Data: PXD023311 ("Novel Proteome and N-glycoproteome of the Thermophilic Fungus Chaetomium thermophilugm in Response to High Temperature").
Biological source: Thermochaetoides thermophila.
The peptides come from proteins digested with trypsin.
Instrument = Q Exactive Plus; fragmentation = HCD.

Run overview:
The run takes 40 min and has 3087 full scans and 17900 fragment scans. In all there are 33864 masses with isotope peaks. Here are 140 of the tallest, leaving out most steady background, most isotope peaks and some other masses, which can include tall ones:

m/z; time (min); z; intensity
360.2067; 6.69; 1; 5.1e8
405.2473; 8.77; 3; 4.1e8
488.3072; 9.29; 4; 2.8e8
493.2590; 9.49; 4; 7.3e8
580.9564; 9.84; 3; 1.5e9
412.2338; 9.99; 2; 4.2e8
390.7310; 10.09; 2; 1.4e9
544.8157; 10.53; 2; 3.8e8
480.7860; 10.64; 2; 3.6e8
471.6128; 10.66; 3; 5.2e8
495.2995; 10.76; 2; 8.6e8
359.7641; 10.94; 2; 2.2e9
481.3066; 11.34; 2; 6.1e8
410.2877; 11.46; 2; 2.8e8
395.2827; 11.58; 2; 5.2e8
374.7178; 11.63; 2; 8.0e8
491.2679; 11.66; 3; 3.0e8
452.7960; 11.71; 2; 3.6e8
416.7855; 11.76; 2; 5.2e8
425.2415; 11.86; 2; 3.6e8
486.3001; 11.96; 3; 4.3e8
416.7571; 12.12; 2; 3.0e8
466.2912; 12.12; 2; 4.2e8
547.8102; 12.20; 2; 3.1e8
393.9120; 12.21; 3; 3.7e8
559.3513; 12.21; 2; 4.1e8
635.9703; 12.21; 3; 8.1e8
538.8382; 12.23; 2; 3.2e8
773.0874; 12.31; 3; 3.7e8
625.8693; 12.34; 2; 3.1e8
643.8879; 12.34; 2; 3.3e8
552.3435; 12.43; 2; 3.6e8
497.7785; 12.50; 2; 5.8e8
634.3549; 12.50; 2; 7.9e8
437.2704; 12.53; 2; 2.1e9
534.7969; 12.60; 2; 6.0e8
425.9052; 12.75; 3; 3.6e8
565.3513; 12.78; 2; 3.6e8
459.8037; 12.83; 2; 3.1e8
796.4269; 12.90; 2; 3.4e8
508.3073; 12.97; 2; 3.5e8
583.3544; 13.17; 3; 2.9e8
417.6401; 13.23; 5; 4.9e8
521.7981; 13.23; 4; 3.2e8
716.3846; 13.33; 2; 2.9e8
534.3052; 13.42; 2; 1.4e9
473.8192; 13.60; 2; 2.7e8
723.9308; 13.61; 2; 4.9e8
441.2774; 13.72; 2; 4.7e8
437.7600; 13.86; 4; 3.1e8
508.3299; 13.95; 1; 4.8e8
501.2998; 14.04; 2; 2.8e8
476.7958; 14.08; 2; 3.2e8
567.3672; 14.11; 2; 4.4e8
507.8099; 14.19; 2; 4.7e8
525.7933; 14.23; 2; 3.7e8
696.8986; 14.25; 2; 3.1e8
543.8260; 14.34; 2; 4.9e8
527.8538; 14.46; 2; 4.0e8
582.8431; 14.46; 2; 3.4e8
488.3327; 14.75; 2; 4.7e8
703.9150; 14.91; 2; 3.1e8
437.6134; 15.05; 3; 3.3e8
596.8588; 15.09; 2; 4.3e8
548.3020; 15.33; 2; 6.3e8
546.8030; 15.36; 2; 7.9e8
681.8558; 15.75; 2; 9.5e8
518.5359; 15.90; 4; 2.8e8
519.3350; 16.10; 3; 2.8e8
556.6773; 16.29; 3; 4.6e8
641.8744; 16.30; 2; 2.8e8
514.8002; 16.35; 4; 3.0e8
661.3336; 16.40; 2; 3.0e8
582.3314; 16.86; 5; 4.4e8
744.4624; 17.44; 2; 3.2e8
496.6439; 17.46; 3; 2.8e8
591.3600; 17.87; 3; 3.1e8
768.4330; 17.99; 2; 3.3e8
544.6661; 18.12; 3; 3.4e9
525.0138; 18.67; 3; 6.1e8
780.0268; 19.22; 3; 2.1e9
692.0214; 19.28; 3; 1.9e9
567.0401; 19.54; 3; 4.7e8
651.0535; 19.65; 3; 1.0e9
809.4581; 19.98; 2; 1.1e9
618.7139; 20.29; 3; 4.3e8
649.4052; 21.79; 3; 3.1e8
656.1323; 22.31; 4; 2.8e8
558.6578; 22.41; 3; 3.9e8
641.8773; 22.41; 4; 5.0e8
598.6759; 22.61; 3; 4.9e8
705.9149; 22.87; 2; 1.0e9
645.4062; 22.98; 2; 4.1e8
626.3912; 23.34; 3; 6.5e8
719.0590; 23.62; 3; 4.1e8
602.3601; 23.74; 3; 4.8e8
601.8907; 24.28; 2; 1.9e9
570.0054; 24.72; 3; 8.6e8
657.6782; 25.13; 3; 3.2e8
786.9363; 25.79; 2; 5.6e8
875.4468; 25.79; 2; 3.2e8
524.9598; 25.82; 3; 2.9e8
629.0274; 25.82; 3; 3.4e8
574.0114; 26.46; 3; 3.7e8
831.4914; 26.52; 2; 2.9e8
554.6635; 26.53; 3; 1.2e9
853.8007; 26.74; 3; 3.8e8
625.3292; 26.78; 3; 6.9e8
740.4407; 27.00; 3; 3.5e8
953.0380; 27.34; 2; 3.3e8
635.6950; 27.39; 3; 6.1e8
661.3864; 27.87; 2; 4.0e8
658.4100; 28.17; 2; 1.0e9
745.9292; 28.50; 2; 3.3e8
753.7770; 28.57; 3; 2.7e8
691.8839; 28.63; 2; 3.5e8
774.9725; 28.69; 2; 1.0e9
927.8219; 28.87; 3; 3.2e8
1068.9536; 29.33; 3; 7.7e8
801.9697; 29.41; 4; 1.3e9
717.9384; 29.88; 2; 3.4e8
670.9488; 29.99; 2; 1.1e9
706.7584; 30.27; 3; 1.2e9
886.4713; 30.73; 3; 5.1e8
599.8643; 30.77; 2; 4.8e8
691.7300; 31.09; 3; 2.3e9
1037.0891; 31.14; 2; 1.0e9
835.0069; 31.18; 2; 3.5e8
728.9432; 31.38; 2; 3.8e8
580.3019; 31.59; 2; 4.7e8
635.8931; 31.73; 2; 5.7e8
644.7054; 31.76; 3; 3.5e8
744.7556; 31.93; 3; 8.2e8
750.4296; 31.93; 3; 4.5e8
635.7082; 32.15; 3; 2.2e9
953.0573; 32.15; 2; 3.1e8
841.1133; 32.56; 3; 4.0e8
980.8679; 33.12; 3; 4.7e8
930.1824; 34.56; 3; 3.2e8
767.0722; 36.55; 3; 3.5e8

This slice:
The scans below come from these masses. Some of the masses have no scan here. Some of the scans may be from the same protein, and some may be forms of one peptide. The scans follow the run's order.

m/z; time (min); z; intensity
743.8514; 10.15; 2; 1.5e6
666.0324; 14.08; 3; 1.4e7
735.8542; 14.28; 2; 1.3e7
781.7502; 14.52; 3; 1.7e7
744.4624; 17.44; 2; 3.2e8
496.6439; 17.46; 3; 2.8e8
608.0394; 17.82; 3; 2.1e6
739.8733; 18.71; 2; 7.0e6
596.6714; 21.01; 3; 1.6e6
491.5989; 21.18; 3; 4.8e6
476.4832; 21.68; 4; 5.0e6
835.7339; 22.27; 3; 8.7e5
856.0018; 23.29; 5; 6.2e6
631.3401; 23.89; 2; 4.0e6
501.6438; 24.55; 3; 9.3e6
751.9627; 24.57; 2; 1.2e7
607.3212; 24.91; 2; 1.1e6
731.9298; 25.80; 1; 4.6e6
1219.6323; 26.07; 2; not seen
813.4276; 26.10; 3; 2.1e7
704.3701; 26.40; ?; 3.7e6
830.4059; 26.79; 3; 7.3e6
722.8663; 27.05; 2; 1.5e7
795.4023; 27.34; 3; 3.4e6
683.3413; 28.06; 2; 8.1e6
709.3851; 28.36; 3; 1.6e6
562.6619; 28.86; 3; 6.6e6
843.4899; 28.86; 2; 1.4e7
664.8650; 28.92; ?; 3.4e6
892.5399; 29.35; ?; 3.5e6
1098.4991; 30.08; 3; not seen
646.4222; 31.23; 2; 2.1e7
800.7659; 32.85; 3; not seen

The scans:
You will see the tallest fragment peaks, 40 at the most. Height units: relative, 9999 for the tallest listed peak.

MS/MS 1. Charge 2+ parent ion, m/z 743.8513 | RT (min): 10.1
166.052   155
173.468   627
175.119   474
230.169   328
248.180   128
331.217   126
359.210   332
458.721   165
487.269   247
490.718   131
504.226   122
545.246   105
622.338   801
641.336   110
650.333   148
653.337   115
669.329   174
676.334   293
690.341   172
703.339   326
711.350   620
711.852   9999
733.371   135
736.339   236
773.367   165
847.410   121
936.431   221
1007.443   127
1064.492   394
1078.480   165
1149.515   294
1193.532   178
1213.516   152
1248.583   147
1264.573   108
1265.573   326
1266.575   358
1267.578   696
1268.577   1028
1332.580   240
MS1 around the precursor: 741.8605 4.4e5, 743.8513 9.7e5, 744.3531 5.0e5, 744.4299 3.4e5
Leading candidate: (tmt)-EQYM(ox)NC(cam)AAVR - 0.90
Labelled peaks: 175.119 y1, 230.169 cleaved tag, 331.217 a1, 359.210 b1, 487.269 b2, 622.338 a3, 650.333 b3, 690.341 y6, 711.852 prec-CH4SO^2, 733.371 b4-CH4SO, 773.367 y7-CH4SO, 847.410 b5-CH4SO, 936.431 y8-CH4SO, 1007.443 b6-CH4SO, 1064.492 y9-CH4SO, 1078.480 b7-CH4SO, 1149.515 b8-CH4SO, 1213.516 b8, 1248.583 b9-CH4SO

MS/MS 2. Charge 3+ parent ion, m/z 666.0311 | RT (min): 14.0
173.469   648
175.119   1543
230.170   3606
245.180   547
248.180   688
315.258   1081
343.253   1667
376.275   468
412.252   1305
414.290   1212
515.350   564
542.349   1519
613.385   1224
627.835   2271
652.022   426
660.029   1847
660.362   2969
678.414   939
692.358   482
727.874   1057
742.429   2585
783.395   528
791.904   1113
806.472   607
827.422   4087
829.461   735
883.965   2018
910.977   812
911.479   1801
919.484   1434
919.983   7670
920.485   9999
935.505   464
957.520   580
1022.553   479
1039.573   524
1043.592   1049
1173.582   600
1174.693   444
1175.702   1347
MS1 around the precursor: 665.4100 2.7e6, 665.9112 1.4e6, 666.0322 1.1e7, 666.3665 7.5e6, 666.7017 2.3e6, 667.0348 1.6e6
Leading candidate: (tmt)-LAQAESQSEQYK(tmt)R - 0.99
Labelled peaks: 175.119 y1, 230.170 cleaved tag, 315.258 a1, 343.253 b1, 412.252 y4^2, 414.290 b2, 515.350 y2-NH3, 542.349 b3, 613.385 b4, 627.835 y8^2, 660.029 prec-H2O^3, 660.362 prec-NH3^3, 678.414 y3-NH3, 692.358 y9^2, 727.874 y10^2, 742.429 b5, 783.395 y11-NH3^2, 791.904 y11^2, 806.472 y4-NH3, 827.422 y12^2, 829.461 b6, 935.505 y5-NH3, 957.520 b7, 1022.553 y6-NH3, 1039.573 y6, 1173.582 b9

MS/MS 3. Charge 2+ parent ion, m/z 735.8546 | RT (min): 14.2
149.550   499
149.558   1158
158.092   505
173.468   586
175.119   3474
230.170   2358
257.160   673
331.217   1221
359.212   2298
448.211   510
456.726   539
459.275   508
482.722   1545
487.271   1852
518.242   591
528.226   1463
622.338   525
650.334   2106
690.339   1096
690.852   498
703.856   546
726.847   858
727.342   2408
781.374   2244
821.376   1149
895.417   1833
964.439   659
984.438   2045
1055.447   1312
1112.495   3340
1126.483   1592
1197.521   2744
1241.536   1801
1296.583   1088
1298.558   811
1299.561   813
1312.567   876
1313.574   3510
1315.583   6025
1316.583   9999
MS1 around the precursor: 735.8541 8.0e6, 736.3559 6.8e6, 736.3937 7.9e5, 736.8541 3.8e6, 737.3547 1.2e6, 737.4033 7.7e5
Compared with scan 1, this peptide measures about 15.99 Da lighter. The peaks in common include that scan's b1, b2, b3, y1 and y6. Moved by the same mass: scan 1's b8 to 1197.521.
Leading candidate: (tmt)-EQYMNC(cam)AAVR - 0.99
Labelled peaks: 158.092 y1-NH3, 175.119 y1, 230.170 cleaved tag, 257.160 y2-NH3, 331.217 a1, 359.212 b1, 459.275 a2, 487.271 b2, 622.338 a3, 650.334 b3, 690.339 y6, 726.847 prec-H2O^2, 727.342 prec-NH3^2, 781.374 b4, 821.376 y7, 895.417 b5, 984.438 y8, 1055.447 b6, 1112.495 y9, 1126.483 b7, 1197.521 b8, 1296.583 b9

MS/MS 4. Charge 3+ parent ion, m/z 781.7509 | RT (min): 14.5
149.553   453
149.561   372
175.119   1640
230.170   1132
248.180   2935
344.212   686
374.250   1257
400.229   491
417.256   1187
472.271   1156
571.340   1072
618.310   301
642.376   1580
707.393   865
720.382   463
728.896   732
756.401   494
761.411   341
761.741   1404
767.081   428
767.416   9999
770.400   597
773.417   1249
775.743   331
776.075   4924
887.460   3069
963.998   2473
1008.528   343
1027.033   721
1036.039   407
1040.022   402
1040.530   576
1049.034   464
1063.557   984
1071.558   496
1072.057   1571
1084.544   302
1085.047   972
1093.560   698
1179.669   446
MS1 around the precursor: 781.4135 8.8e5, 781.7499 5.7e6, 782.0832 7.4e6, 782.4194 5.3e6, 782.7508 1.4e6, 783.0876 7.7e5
Leading candidate: none found

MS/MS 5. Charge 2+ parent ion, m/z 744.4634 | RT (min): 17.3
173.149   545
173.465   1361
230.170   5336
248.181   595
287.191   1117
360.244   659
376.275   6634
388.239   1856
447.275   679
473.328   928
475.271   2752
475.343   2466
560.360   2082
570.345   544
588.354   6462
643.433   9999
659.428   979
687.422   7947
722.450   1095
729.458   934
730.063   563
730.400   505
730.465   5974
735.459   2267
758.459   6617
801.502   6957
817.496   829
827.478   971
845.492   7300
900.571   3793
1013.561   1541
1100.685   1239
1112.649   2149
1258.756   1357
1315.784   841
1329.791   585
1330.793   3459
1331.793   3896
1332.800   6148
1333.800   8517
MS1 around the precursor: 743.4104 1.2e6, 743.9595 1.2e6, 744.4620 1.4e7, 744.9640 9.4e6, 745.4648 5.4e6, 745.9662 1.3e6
Leading candidate: (tmt)-GTSLVASPAVK(tmt) - 0.99
Labelled peaks: 230.170 cleaved tag, 287.191 b1, 360.244 a2, 376.275 y1, 388.239 b2, 447.275 a3, 475.271 b3, 475.343 y2, 560.360 a4, 570.345 b4-H2O, 588.354 b4, 643.433 y4, 659.428 a5, 687.422 b5, 730.465 y5, 735.459 prec-H2O^2, 758.459 b6, 801.502 y6, 817.496 a7, 827.478 b7-H2O, 845.492 b7, 900.571 y7, 1100.685 y9, 1112.649 b10

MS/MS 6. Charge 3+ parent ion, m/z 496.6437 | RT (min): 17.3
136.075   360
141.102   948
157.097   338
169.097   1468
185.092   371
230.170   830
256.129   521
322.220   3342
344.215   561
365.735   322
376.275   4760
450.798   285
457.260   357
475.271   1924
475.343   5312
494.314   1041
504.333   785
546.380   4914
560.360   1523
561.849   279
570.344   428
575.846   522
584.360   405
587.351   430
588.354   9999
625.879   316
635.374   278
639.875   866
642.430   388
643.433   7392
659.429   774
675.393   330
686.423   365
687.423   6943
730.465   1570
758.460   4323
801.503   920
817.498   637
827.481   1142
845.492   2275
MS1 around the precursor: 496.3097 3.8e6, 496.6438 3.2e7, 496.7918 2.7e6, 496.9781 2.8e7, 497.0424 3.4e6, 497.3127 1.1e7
The same neutral mass as scan 5, at another charge and at about the same time. Recurring here: scan 5's b5, b6, b7, y1, y2, y4, y5 and y6.
Leading candidate: (tmt)-GTSLVASPAVK(tmt) - 0.99
Labelled peaks: 141.102 int(PA-CO), 157.097 int(SP-CO), 169.097 int(PA), 185.092 int(SP), 230.170 cleaved tag, 256.129 int(ASP), 322.220 y4^2, 365.735 y5^2, 376.275 y1, 457.260 b3-H2O, 475.271 b3, 475.343 y2, 546.380 y3, 560.360 a4, 570.344 b4-H2O, 588.354 b4, 643.433 y4, 659.429 a5, 687.423 b5, 730.465 y5, 758.460 b6, 801.503 y6, 817.498 a7, 827.481 b7-H2O, 845.492 b7

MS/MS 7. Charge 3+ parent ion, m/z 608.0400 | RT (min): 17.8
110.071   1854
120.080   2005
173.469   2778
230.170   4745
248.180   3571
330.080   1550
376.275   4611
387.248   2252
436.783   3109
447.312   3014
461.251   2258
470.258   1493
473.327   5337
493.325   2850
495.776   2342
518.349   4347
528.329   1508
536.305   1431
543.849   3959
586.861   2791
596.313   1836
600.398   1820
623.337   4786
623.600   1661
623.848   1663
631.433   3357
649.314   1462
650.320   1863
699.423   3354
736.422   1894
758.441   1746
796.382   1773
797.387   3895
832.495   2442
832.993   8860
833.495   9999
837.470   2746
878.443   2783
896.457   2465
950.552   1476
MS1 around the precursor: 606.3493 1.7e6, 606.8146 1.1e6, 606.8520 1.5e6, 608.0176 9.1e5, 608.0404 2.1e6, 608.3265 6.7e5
Leading candidate: (tmt)-GK(tmt)EVLTISC(cam)K(tmt) - 0.99
Labelled peaks: 230.170 cleaved tag, 376.275 y1, 387.248 b3^2, 436.783 b4^2, 493.325 b5^2, 536.305 y2, 543.849 b6^2, 623.337 y3, 736.422 y4, 837.470 y5, 950.552 y6

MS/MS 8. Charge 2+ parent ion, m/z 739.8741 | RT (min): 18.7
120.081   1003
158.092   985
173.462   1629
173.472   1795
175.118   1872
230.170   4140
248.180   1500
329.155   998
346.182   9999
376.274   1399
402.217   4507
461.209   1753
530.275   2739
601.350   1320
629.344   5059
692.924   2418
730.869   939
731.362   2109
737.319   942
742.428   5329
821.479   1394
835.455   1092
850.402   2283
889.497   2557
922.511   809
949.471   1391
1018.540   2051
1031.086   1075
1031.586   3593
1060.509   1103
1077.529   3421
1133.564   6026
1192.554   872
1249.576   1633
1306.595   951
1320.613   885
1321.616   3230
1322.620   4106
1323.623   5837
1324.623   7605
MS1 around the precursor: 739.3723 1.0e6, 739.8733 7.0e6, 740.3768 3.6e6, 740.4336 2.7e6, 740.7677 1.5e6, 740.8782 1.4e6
Leading candidate: (tmt)-GDQVLFEDNGR - 0.99
Labelled peaks: 120.081 imm(F), 158.092 y1-NH3, 175.118 y1, 230.170 cleaved tag, 329.155 y3-NH3, 346.182 y3, 402.217 b2, 461.209 y4, 530.275 b3, 601.350 a4, 629.344 b4, 730.869 prec-H2O^2, 731.362 prec-NH3^2, 737.319 y6, 742.428 b5, 850.402 y7, 889.497 b6, 949.471 y8, 1018.540 b7, 1060.509 y9-NH3, 1077.529 y9, 1133.564 b8, 1192.554 y10

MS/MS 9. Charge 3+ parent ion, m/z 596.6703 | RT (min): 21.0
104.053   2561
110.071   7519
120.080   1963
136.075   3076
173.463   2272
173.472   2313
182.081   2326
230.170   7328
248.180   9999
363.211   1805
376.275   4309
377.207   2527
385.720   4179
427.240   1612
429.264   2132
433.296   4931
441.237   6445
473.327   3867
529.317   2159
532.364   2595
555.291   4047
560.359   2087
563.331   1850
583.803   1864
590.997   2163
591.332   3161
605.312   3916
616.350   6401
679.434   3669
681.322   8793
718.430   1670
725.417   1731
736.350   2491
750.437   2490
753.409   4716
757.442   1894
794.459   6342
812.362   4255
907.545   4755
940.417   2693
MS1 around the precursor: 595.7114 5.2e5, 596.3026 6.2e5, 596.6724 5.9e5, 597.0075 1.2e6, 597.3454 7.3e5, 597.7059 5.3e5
Leading candidate: not identified

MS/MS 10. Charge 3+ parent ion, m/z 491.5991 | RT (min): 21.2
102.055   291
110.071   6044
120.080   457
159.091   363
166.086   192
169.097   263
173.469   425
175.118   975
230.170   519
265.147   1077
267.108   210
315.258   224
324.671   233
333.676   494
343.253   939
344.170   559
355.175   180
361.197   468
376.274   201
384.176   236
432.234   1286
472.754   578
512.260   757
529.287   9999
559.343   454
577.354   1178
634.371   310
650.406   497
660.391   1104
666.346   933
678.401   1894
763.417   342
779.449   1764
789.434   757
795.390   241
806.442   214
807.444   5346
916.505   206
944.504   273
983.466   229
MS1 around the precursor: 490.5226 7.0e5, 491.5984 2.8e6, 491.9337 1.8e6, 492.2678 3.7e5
Leading candidate: (tmt)-LFSTEHPAWR - 0.99
Labelled peaks: 102.055 imm(E), 110.071 imm(H), 120.080 imm(F), 159.091 imm(W), 169.097 int(PA), 175.118 y1, 230.170 cleaved tag, 265.147 y4^2, 267.108 int(EH), 315.258 a1, 333.676 y5^2, 343.253 b1, 344.170 y2-NH3, 355.175 int(PAW), 361.197 y2, 432.234 y3, 472.754 b6^2, 512.260 y4-NH3, 529.287 y4, 559.343 b3-H2O, 577.354 b3, 650.406 a4, 660.391 b4-H2O, 666.346 y5, 678.401 b4, 779.449 a5, 789.434 b5-H2O, 795.390 y6, 807.444 b5, 916.505 a6, 944.504 b6, 983.466 y8

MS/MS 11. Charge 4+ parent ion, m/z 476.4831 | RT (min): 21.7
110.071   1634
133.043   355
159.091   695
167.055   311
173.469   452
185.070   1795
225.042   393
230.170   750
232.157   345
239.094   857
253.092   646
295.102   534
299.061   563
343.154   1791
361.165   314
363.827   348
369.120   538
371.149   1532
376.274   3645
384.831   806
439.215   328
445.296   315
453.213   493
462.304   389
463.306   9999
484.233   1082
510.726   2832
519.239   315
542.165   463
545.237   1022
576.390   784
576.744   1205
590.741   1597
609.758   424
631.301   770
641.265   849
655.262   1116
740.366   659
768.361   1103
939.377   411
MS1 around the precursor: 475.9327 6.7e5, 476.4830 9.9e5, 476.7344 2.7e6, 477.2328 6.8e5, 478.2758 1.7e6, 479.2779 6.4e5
Leading candidate: not identified

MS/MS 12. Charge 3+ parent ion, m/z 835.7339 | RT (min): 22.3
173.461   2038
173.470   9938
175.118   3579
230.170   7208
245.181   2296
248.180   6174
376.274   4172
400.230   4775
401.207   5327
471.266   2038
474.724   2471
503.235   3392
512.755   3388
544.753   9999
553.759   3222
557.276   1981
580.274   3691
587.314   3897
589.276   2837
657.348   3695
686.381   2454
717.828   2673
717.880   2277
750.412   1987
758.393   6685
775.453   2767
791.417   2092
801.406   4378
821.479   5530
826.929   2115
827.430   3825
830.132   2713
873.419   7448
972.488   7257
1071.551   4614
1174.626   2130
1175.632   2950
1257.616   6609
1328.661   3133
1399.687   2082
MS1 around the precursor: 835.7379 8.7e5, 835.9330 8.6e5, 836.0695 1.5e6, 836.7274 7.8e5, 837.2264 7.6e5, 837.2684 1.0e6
Leading candidate: (tmt)-GYHVDM(ox)GTAAGEVVDTWAPGAR - 0.99
Labelled peaks: 175.118 y1, 230.170 cleaved tag, 400.230 y4, 401.207 b5^2, 471.266 y5, 474.724 b6^2, 503.235 b7^2, 544.753 b8-H2O^2, 553.759 b8^2, 580.274 b9-H2O^2, 587.314 b3, 589.276 b9^2, 657.348 y6, 686.381 b4, 717.828 b12^2, 758.393 y7, 801.406 b5, 873.419 y8, 972.488 y9, 1071.551 y10, 1257.616 y12, 1328.661 y13, 1399.687 y14

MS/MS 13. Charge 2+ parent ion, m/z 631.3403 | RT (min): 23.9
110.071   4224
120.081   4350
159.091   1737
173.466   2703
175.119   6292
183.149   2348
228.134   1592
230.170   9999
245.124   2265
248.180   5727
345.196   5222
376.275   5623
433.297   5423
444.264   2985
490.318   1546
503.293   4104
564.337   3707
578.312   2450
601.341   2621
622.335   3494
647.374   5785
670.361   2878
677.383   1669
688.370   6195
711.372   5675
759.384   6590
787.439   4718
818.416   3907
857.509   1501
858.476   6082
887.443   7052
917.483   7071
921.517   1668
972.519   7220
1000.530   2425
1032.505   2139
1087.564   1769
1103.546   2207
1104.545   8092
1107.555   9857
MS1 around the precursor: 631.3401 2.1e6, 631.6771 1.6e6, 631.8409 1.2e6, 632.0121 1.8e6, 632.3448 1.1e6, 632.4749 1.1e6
Leading candidate: (tmt)-DVWEQLSR - 0.99
Labelled peaks: 159.091 imm(W), 175.119 y1, 230.170 cleaved tag, 245.124 y2-NH3, 345.196 b1, 444.264 b2, 503.293 y4, 622.335 prec-H2O^2, 759.384 b4, 818.416 y6, 887.443 b5, 917.483 y7, 1000.530 b6, 1087.564 b7

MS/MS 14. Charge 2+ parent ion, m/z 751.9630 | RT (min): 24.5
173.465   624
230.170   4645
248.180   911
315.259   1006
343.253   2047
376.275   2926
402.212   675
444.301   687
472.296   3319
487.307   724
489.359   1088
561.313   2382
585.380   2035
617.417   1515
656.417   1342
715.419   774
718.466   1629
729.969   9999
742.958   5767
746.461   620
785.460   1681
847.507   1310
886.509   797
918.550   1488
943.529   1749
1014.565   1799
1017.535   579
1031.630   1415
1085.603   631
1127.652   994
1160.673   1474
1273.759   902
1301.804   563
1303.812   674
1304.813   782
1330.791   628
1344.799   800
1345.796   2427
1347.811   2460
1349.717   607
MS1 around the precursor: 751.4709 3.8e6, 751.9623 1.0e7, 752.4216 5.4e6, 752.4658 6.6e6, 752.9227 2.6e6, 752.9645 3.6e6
Leading candidate: (tmt)-LELAETQLK(tmt) - 0.99
Labelled peaks: 230.170 cleaved tag, 315.259 a1, 343.253 b1, 376.275 y1, 444.301 a2, 472.296 b2, 489.359 y2, 585.380 b3, 617.417 y3, 656.417 b4, 718.466 y4, 742.958 prec-H2O^2, 785.460 b5, 847.507 y5, 886.509 b6, 918.550 y6, 1014.565 b7, 1031.630 y7, 1127.652 b8, 1160.673 y8

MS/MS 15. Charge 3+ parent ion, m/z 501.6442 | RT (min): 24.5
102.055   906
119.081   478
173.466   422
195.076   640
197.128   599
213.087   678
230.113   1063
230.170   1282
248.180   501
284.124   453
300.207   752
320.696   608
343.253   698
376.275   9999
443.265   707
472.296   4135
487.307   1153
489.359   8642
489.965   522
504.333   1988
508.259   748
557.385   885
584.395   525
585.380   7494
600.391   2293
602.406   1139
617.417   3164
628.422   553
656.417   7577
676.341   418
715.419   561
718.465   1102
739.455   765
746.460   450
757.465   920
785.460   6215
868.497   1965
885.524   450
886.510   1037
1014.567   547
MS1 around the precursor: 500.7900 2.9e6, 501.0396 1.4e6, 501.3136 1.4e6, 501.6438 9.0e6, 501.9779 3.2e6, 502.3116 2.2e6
Same neutral mass as scan 14, in a different charge state and at about the same time. The peaks in common include that scan's b4, b5, b6, b7, y1, y2, y3 and y4.
Leading candidate: (tmt)-LELAETQLK(tmt) - 0.99
Labelled peaks: 102.055 imm(E), 230.113 int(TQ), 230.170 cleaved tag, 343.253 b1, 376.275 y1, 472.296 b2, 489.359 y2, 557.385 a3, 585.380 b3, 600.391 y3-NH3, 617.417 y3, 628.422 a4, 656.417 b4, 718.465 y4, 757.465 a5, 785.460 b5, 868.497 b6-H2O, 886.510 b6, 1014.567 b7

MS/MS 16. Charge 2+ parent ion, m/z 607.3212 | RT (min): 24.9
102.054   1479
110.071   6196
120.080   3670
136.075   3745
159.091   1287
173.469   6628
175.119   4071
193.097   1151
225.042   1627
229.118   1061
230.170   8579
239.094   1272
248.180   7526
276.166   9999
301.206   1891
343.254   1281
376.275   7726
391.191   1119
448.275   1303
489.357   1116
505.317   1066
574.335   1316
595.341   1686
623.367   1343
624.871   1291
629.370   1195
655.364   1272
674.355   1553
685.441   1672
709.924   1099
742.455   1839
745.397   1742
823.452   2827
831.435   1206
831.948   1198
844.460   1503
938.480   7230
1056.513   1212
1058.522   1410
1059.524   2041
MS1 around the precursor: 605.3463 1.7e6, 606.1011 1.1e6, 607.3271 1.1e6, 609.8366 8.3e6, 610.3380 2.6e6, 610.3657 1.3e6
Leading candidate: (tmt)-AFFIDDTR - 0.99
Labelled peaks: 120.080 imm(F), 175.119 y1, 230.170 cleaved tag, 276.166 y2, 301.206 b1, 391.191 y3, 448.275 b2, 595.341 b3, 823.452 b5, 938.480 b6

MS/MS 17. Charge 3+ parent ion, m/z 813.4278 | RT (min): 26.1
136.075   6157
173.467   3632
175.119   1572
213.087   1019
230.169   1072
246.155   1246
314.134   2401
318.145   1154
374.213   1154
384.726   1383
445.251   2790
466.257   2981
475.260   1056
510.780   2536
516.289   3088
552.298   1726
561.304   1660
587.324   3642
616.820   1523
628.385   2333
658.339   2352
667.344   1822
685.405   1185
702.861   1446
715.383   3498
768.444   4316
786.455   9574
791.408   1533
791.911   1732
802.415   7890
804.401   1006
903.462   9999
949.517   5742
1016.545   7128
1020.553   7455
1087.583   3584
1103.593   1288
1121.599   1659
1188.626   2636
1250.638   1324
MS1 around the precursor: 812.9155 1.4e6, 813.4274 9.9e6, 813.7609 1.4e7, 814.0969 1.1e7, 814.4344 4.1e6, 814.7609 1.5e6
Leading candidate: (tmt)-VLADGTYATETALTSQAAAQAR - 0.99
Labelled peaks: 136.075 imm(Y), 175.119 y1, 230.169 cleaved tag, 246.155 y2, 374.213 y3, 445.251 y4, 516.289 y5, 587.324 y6, 628.385 b4, 685.405 b5, 715.383 y7, 768.444 b6-H2O, 786.455 b6, 802.415 y8, 903.462 y9, 949.517 b7, 1016.545 y10, 1020.553 b8, 1087.583 y11, 1103.593 b9-H2O, 1121.599 b9, 1188.626 y12, 1250.638 b10

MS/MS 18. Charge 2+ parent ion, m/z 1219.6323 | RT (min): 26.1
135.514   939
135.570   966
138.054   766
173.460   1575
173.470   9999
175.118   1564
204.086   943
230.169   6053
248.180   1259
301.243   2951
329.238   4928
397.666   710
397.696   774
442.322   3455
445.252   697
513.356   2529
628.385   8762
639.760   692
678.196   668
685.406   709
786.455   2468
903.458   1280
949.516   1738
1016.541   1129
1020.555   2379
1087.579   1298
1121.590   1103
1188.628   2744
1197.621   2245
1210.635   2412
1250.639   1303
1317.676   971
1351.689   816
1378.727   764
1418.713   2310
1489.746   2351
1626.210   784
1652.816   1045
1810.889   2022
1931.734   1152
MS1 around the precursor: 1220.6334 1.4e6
Same neutral mass as scan 17, at another charge and at about the same time. Recurring here: scan 17's b9, b10, y1, y4, y9, y10, y11 and y12.
Leading candidate: (tmt)-VLADGTYATETALTSQAAAQAR - 0.99
Labelled peaks: 175.118 y1, 230.169 cleaved tag, 301.243 a1, 329.238 b1, 442.322 b2, 445.252 y4, 513.356 b3, 628.385 b4, 685.406 b5, 786.455 b6, 903.458 y9, 949.516 b7, 1016.541 y10, 1020.555 b8, 1087.579 y11, 1121.590 b9, 1188.628 y12, 1210.635 prec-H2O^2, 1250.639 b10, 1317.676 y13, 1351.689 b11, 1418.713 y14, 1489.746 y15, 1652.816 y16, 1810.889 y18

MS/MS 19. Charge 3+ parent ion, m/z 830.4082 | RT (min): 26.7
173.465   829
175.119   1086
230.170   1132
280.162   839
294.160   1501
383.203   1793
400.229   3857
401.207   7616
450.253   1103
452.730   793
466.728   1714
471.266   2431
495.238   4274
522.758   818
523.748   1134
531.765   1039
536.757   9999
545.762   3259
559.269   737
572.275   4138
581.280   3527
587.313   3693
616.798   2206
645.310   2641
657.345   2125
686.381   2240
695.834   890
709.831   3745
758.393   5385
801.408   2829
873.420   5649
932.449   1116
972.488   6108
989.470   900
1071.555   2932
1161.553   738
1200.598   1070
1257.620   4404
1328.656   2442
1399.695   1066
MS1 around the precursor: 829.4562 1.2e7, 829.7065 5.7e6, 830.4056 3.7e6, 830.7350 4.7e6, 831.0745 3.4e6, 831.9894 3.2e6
Relative to scan 12, the neutral mass is about 15.98 Da lighter. The peaks in common include scan 12's y6, y7, y8, y9, y10, y12, y13 and y14. Moved by the same mass, divided by the ion's charge: that scan's b6^2 to 466.728, b7^2 to 495.238, b8^2 to 545.762, b9^2 to 581.280, b12^2 to 709.831.
Leading candidate: (tmt)-GYHVDMGTAAGEVVDTWAPGAR - 0.99
Labelled peaks: 175.119 y1, 230.170 cleaved tag, 294.160 b3^2, 383.203 y4-NH3, 400.229 y4, 401.207 b5^2, 450.253 b2, 466.728 b6^2, 471.266 y5, 495.238 b7^2, 536.757 b8-H2O^2, 545.762 b8^2, 572.275 b9-H2O^2, 581.280 b9^2, 587.313 b3, 616.798 b10^2, 645.310 b11^2, 657.345 y6, 686.381 b4, 709.831 b12^2, 758.393 y7, 801.408 b5, 873.420 y8, 932.449 b6, 972.488 y9, 989.470 b7, 1071.555 y10, 1161.553 b9, 1200.598 y11, 1257.620 y12, 1328.656 y13, 1399.695 y14

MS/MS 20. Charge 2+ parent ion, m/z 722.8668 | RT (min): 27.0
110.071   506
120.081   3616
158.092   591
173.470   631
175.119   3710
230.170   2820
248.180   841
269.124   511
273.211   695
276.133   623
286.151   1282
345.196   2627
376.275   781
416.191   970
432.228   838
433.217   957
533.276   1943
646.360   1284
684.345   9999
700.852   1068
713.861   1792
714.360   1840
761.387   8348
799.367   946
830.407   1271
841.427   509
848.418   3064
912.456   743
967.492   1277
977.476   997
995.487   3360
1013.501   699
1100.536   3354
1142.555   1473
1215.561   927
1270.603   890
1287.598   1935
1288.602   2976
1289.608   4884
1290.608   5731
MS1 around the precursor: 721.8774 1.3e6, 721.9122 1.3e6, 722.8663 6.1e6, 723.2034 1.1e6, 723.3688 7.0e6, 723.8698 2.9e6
Leading candidate: (tmt)-DSTIDSFFQR - 0.99
Labelled peaks: 120.081 imm(F), 158.092 y1-NH3, 175.119 y1, 230.170 cleaved tag, 276.133 int(FQ), 286.151 y2-NH3, 345.196 b1, 432.228 b2, 433.217 y3-NH3, 533.276 b3, 646.360 b4, 684.345 y5, 713.861 prec-H2O^2, 714.360 prec-H2O^2 isotope, 761.387 b5, 799.367 y6, 830.407 b6-H2O, 848.418 b6, 912.456 y7, 967.492 a7, 977.476 b7-H2O, 995.487 b7, 1013.501 y8, 1100.536 y9, 1142.555 b8, 1270.603 b9

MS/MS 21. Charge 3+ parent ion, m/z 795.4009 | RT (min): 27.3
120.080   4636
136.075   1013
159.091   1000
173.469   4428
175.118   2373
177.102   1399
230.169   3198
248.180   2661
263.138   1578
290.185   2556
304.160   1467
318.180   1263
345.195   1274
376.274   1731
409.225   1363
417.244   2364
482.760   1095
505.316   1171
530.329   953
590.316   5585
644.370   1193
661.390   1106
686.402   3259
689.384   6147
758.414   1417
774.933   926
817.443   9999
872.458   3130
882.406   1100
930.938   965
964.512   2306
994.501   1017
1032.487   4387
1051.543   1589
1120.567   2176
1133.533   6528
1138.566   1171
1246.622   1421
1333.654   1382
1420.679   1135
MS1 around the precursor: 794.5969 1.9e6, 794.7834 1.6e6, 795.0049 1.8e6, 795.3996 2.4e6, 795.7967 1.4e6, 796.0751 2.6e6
Leading candidate: (tmt)-LSC(cam)VQFSSLTC(cam)NNNIIER - 0.99
Labelled peaks: 120.080 imm(F), 175.118 y1, 230.169 cleaved tag, 304.160 y2, 417.244 y3, 530.329 y4, 590.316 b3, 644.370 y5, 661.390 a4, 689.384 b4, 758.414 y6, 817.443 b5, 872.458 y7, 964.512 b6, 1032.487 y8, 1051.543 b7, 1120.567 b8-H2O, 1133.533 y9, 1138.566 b8, 1246.622 y10, 1333.654 y11, 1420.679 y12

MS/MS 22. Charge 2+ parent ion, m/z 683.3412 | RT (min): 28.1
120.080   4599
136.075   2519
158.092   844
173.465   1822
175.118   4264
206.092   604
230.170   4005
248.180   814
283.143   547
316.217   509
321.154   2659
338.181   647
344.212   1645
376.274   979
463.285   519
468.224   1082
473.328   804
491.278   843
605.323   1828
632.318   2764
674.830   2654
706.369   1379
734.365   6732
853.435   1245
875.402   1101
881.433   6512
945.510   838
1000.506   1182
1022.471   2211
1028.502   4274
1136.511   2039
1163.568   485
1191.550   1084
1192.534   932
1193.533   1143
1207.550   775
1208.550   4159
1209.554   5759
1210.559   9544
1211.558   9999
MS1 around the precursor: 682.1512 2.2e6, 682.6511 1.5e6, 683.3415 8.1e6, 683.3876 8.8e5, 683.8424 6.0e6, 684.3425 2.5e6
Leading candidate: (tmt)-NFNEFFYR - 0.99
Labelled peaks: 120.080 imm(F), 136.075 imm(Y), 158.092 y1-NH3, 175.118 y1, 230.170 cleaved tag, 316.217 a1, 321.154 y2-NH3, 338.181 y2, 344.212 b1, 463.285 a2, 468.224 y3-NH3, 491.278 b2, 605.323 b3, 632.318 y4, 674.830 prec-NH3^2, 706.369 a4, 734.365 b4, 853.435 a5, 875.402 y6, 881.433 b5, 1000.506 a6, 1022.471 y7, 1028.502 b6

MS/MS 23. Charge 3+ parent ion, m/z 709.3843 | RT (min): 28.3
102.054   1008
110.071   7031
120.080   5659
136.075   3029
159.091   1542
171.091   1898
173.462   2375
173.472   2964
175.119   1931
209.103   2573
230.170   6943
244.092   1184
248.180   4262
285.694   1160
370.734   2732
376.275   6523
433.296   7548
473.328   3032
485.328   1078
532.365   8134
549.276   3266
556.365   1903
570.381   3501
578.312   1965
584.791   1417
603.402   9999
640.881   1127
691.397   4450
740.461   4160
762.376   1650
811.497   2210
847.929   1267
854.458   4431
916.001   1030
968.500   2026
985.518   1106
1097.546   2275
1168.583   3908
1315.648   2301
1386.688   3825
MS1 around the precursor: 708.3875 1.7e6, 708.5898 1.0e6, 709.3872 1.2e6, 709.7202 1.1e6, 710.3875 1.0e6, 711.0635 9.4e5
Leading candidate: (tmt)-SFNLYNEAFAHAVGK(tmt) - 0.99
Labelled peaks: 102.054 imm(E), 110.071 imm(H), 120.080 imm(F), 136.075 imm(Y), 209.103 int(AH), 230.170 cleaved tag, 244.092 int(NE), 370.734 y5^2, 376.275 y1, 433.296 y2, 532.365 y3, 578.312 b3, 603.402 y4, 691.397 b4, 740.461 y5, 762.376 b11^2, 811.497 y6, 854.458 b5, 968.500 b6, 1097.546 b7, 1168.583 b8, 1315.648 b9, 1386.688 b10

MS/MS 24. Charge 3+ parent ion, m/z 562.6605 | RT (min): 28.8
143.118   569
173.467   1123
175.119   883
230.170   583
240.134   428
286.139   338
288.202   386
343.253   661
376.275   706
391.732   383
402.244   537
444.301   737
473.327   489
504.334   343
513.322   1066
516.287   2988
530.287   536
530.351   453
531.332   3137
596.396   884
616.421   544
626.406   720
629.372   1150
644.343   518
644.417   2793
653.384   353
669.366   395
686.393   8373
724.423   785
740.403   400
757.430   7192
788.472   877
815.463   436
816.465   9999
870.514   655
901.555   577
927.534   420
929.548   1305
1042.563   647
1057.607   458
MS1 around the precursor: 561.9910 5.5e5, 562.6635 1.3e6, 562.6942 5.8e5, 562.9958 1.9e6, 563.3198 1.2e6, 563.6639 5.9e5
Leading candidate: (tmt)-ITSLN(deam)GLAGLNNLR - 0.99
Labelled peaks: 175.119 y1, 230.170 cleaved tag, 286.139 int(LN(deam)G), 288.202 y2, 343.253 b1, 402.244 y3, 444.301 b2, 513.322 b3-H2O, 516.287 y4, 531.332 b3, 616.421 a4, 626.406 b4-H2O, 629.372 y5, 644.417 b4, 669.366 y6-NH3, 686.393 y6, 740.403 y7-NH3, 757.430 y7, 788.472 a6, 816.465 b6, 870.514 y8, 901.555 a7, 927.534 y9, 929.548 b7, 1042.563 y10, 1057.607 b9

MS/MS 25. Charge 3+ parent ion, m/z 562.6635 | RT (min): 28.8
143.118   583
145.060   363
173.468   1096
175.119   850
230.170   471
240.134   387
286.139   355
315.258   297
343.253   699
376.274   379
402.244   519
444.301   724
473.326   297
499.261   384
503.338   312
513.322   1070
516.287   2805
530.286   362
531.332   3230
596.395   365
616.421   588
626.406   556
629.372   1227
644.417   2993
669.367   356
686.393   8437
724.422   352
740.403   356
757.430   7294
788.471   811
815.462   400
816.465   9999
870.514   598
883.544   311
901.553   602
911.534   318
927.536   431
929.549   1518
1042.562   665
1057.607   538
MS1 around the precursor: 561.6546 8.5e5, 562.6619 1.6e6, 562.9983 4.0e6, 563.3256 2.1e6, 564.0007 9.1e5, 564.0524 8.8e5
The same precursor as scan 24 and at about the same time. Shared peaks include that scan's y3, y4, y5, y6, y7, y8, y9 and y10.
Leading candidate: (tmt)-ITSLN(deam)GLAGLNNLR - 0.99
Labelled peaks: 175.119 y1, 230.170 cleaved tag, 286.139 int(LN(deam)G), 315.258 a1, 343.253 b1, 402.244 y3, 444.301 b2, 499.261 y4-NH3, 503.338 a3, 513.322 b3-H2O, 516.287 y4, 531.332 b3, 616.421 a4, 626.406 b4-H2O, 629.372 y5, 644.417 b4, 669.367 y6-NH3, 686.393 y6, 740.403 y7-NH3, 757.430 y7, 788.471 a6, 816.465 b6, 870.514 y8, 901.553 a7, 911.534 b7-H2O, 927.536 y9, 929.549 b7, 1042.562 y10, 1057.607 b9

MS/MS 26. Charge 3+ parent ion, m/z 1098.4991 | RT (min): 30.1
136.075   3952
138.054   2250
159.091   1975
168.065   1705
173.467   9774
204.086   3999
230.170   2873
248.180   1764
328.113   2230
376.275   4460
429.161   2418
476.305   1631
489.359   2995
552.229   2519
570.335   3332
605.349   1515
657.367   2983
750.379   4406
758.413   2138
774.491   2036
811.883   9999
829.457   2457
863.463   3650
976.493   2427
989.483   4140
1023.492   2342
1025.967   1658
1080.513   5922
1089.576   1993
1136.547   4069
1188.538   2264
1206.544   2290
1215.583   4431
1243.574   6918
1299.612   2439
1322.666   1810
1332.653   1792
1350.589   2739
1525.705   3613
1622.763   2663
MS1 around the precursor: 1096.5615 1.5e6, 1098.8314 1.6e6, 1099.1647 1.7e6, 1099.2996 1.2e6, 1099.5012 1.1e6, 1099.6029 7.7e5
Leading candidate: (tmt)-FVC(cam)NLC(cam)GYPN(deam)DTPPEYFC(cam)ATSPQGIR - 0.85 or other - 0.15
Labelled peaks: 136.075 imm(Y), 230.170 cleaved tag, 328.113 int(PN(deam)D), 429.161 int(PN(deam)DT), 476.305 b2, 570.335 y5, 657.367 y6, 750.379 b4, 758.413 y7, 811.883 y14^2, 829.457 y8, 863.463 b5, 989.483 y9, 1023.492 b6, 1025.967 y18^2, 1080.513 b7, 1136.547 y10, 1215.583 a8, 1243.574 b8, 1299.612 y11, 1525.705 y13, 1622.763 y14

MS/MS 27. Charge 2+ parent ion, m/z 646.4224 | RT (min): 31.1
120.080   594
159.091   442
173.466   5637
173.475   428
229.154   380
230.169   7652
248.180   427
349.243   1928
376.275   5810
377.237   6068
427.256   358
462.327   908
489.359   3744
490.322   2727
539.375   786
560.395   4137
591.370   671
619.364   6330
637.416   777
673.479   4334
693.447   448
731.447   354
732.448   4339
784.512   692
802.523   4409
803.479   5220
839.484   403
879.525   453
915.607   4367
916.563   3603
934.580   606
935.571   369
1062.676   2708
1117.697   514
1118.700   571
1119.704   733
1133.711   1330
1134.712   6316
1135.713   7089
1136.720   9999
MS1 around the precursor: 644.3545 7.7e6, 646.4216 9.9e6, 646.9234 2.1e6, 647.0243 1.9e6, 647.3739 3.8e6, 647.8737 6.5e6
Leading candidate: (tmt)-FIELAIK(tmt) - 0.99
Labelled peaks: 120.080 imm(F), 230.169 cleaved tag, 349.243 a1, 376.275 y1, 377.237 b1, 427.256 int(IELA), 462.327 a2, 489.359 y2, 490.322 b2, 560.395 y3, 591.370 a3, 619.364 b3, 637.416 prec-H2O^2, 673.479 y4, 732.448 b4, 784.512 y5-H2O, 802.523 y5, 803.479 b5, 915.607 y6, 916.563 b6

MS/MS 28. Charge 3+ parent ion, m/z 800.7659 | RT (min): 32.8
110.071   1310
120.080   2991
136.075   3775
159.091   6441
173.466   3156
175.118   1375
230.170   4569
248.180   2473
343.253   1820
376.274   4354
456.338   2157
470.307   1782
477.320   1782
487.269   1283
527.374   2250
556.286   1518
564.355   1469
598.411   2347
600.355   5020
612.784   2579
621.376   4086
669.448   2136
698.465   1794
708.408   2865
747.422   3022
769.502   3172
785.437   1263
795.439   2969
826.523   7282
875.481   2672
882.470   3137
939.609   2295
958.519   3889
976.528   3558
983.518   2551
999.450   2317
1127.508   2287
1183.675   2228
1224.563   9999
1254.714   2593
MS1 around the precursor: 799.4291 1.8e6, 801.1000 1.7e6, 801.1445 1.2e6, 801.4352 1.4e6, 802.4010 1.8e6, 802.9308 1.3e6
Leading candidate: (tmt)-LLQ(deam)LAGIEDAYTSSSGSTK(tmt) - 0.98
Labelled peaks: 136.075 imm(Y), 230.170 cleaved tag, 343.253 b1, 376.274 y1, 456.338 b2, 477.320 y2, 564.355 y3, 621.376 y4, 698.465 b4, 708.408 y5, 769.502 b5, 795.439 y6, 826.523 b6, 882.470 y7, 939.609 b7, 983.518 y8, 1183.675 b9, 1254.714 b10

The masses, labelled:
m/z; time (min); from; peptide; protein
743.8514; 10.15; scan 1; (tmt)-EQYM(ox)NC(cam)AAVR; Extracellular protein (G0S225)
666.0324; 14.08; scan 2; (tmt)-LAQAESQSEQYK(tmt)R; Uncharacterized protein (G0SEH9)
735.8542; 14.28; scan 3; (tmt)-EQYMNC(cam)AAVR; Extracellular protein (G0S225)
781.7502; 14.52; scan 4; no label; -
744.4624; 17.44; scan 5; (tmt)-GTSLVASPAVK(tmt); Small ribosomal subunit protein uS5 (G0SAV4)
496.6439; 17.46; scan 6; (tmt)-GTSLVASPAVK(tmt); Small ribosomal subunit protein uS5 (G0SAV4)
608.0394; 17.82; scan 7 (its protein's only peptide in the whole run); (tmt)-GK(tmt)EVLTISC(cam)K(tmt); Mitochondrial GTPase mss1-like protein (G0SFD7) (rests on one peptide)
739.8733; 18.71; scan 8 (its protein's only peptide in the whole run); (tmt)-GDQVLFEDNGR; Uncharacterized protein (G0SBP7) (rests on one peptide)
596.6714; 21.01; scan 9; no label; -
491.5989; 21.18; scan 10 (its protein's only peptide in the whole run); (tmt)-LFSTEHPAWR; Putative ER to golgi transport protein (G0S2F3) (rests on one peptide)
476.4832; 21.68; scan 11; no label; -
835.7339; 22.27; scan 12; (tmt)-GYHVDM(ox)GTAAGEVVDTWAPGAR; Extracellular protein (G0S225)
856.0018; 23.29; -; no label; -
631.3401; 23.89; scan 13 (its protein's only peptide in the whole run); (tmt)-DVWEQLSR; Exopolyphosphatase-like protein (G0S6Z4) (rests on one peptide)
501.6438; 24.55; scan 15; (tmt)-LELAETQLK(tmt); Uncharacterized protein (G0SEH9)
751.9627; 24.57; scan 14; (tmt)-LELAETQLK(tmt); Uncharacterized protein (G0SEH9)
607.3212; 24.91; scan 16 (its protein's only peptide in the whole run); (tmt)-AFFIDDTR; Uncharacterized protein (G0SCR0) (rests on one peptide)
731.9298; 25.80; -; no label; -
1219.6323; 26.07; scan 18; (tmt)-VLADGTYATETALTSQAAAQAR; Coatomer subunit beta (G0S6G7)
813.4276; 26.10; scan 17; (tmt)-VLADGTYATETALTSQAAAQAR; Coatomer subunit beta (G0S6G7)
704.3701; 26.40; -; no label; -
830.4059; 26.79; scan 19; (tmt)-GYHVDMGTAAGEVVDTWAPGAR; Extracellular protein (G0S225)
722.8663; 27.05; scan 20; (tmt)-DSTIDSFFQR; PSD2
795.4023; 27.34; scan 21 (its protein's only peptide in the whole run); (tmt)-LSC(cam)VQFSSLTC(cam)NNNIIER; Uncharacterized protein (G0SHZ3) (rests on one peptide)
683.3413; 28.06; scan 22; (tmt)-NFNEFFYR; PSD2
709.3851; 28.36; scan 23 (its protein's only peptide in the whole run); (tmt)-SFNLYNEAFAHAVGK(tmt); DUF8004 domain-containing protein (G0SBS0) (rests on one peptide)
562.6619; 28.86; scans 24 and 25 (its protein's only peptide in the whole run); (tmt)-ITSLN(deam)GLAGLNNLR; Protein phosphatase 1 regulatory subunit 7 (G0SCE6) (rests on one peptide)
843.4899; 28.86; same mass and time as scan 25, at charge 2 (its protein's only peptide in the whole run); (tmt)-ITSLN(deam)GLAGLNNLR; Protein phosphatase 1 regulatory subunit 7 (G0SCE6) (rests on one peptide)
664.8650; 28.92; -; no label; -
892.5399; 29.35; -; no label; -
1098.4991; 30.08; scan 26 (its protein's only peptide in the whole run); (tmt)-FVC(cam)NLC(cam)GYPN(deam)DTPPEYFC(cam)ATSPQGIR; Putative ER to golgi transport protein (G0S2F3) (rests on one peptide)
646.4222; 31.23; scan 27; (tmt)-FIELAIK(tmt); Coatomer subunit beta (G0S6G7)
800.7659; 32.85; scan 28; (tmt)-LLQ(deam)LAGIEDAYTSSSGSTK(tmt); Small ribosomal subunit protein uS5 (G0SAV4)

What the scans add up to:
- Scans 1, 3, 12 and 19: 2 peptides of Extracellular protein (CTHT_0015740, G0S225, Chaetomium thermophilum). These scans cover residues 63-84 and 155-164 of its 423 residues.
- Scans 2, 14 and 15: 2 peptides of Uncharacterized protein (CTHT_0063810, G0SEH9, Chaetomium thermophilum). These scans cover residues 110-122 and 255-263 of its 653 residues.
- Scans 5, 6 and 28: 2 peptides of Small ribosomal subunit protein uS5 (CTHT_0047910, G0SAV4, Chaetomium thermophilum). These scans cover residues 183-193 and 195-213 of its 263 residues.
- Scans 10 and 26: 2 peptides of Putative ER to golgi transport protein (CTHT_0017030, G0S2F3, Chaetomium thermophilum). These scans cover residues 292-317 and 525-534 of its 992 residues.
- Scans 17, 18 and 27: 2 peptides of Coatomer subunit beta (CTHT_0034860, G0S6G7, Chaetomium thermophilum). These scans cover residues 284-290 and 522-543 of its 959 residues.
- Scans 20 and 22: 2 peptides of Phosphatidylserine decarboxylase proenzyme 2 (PSD2, G0SDP0, Chaetomium thermophilum). These scans cover residues 575-584 and 839-846 of its 1113 residues.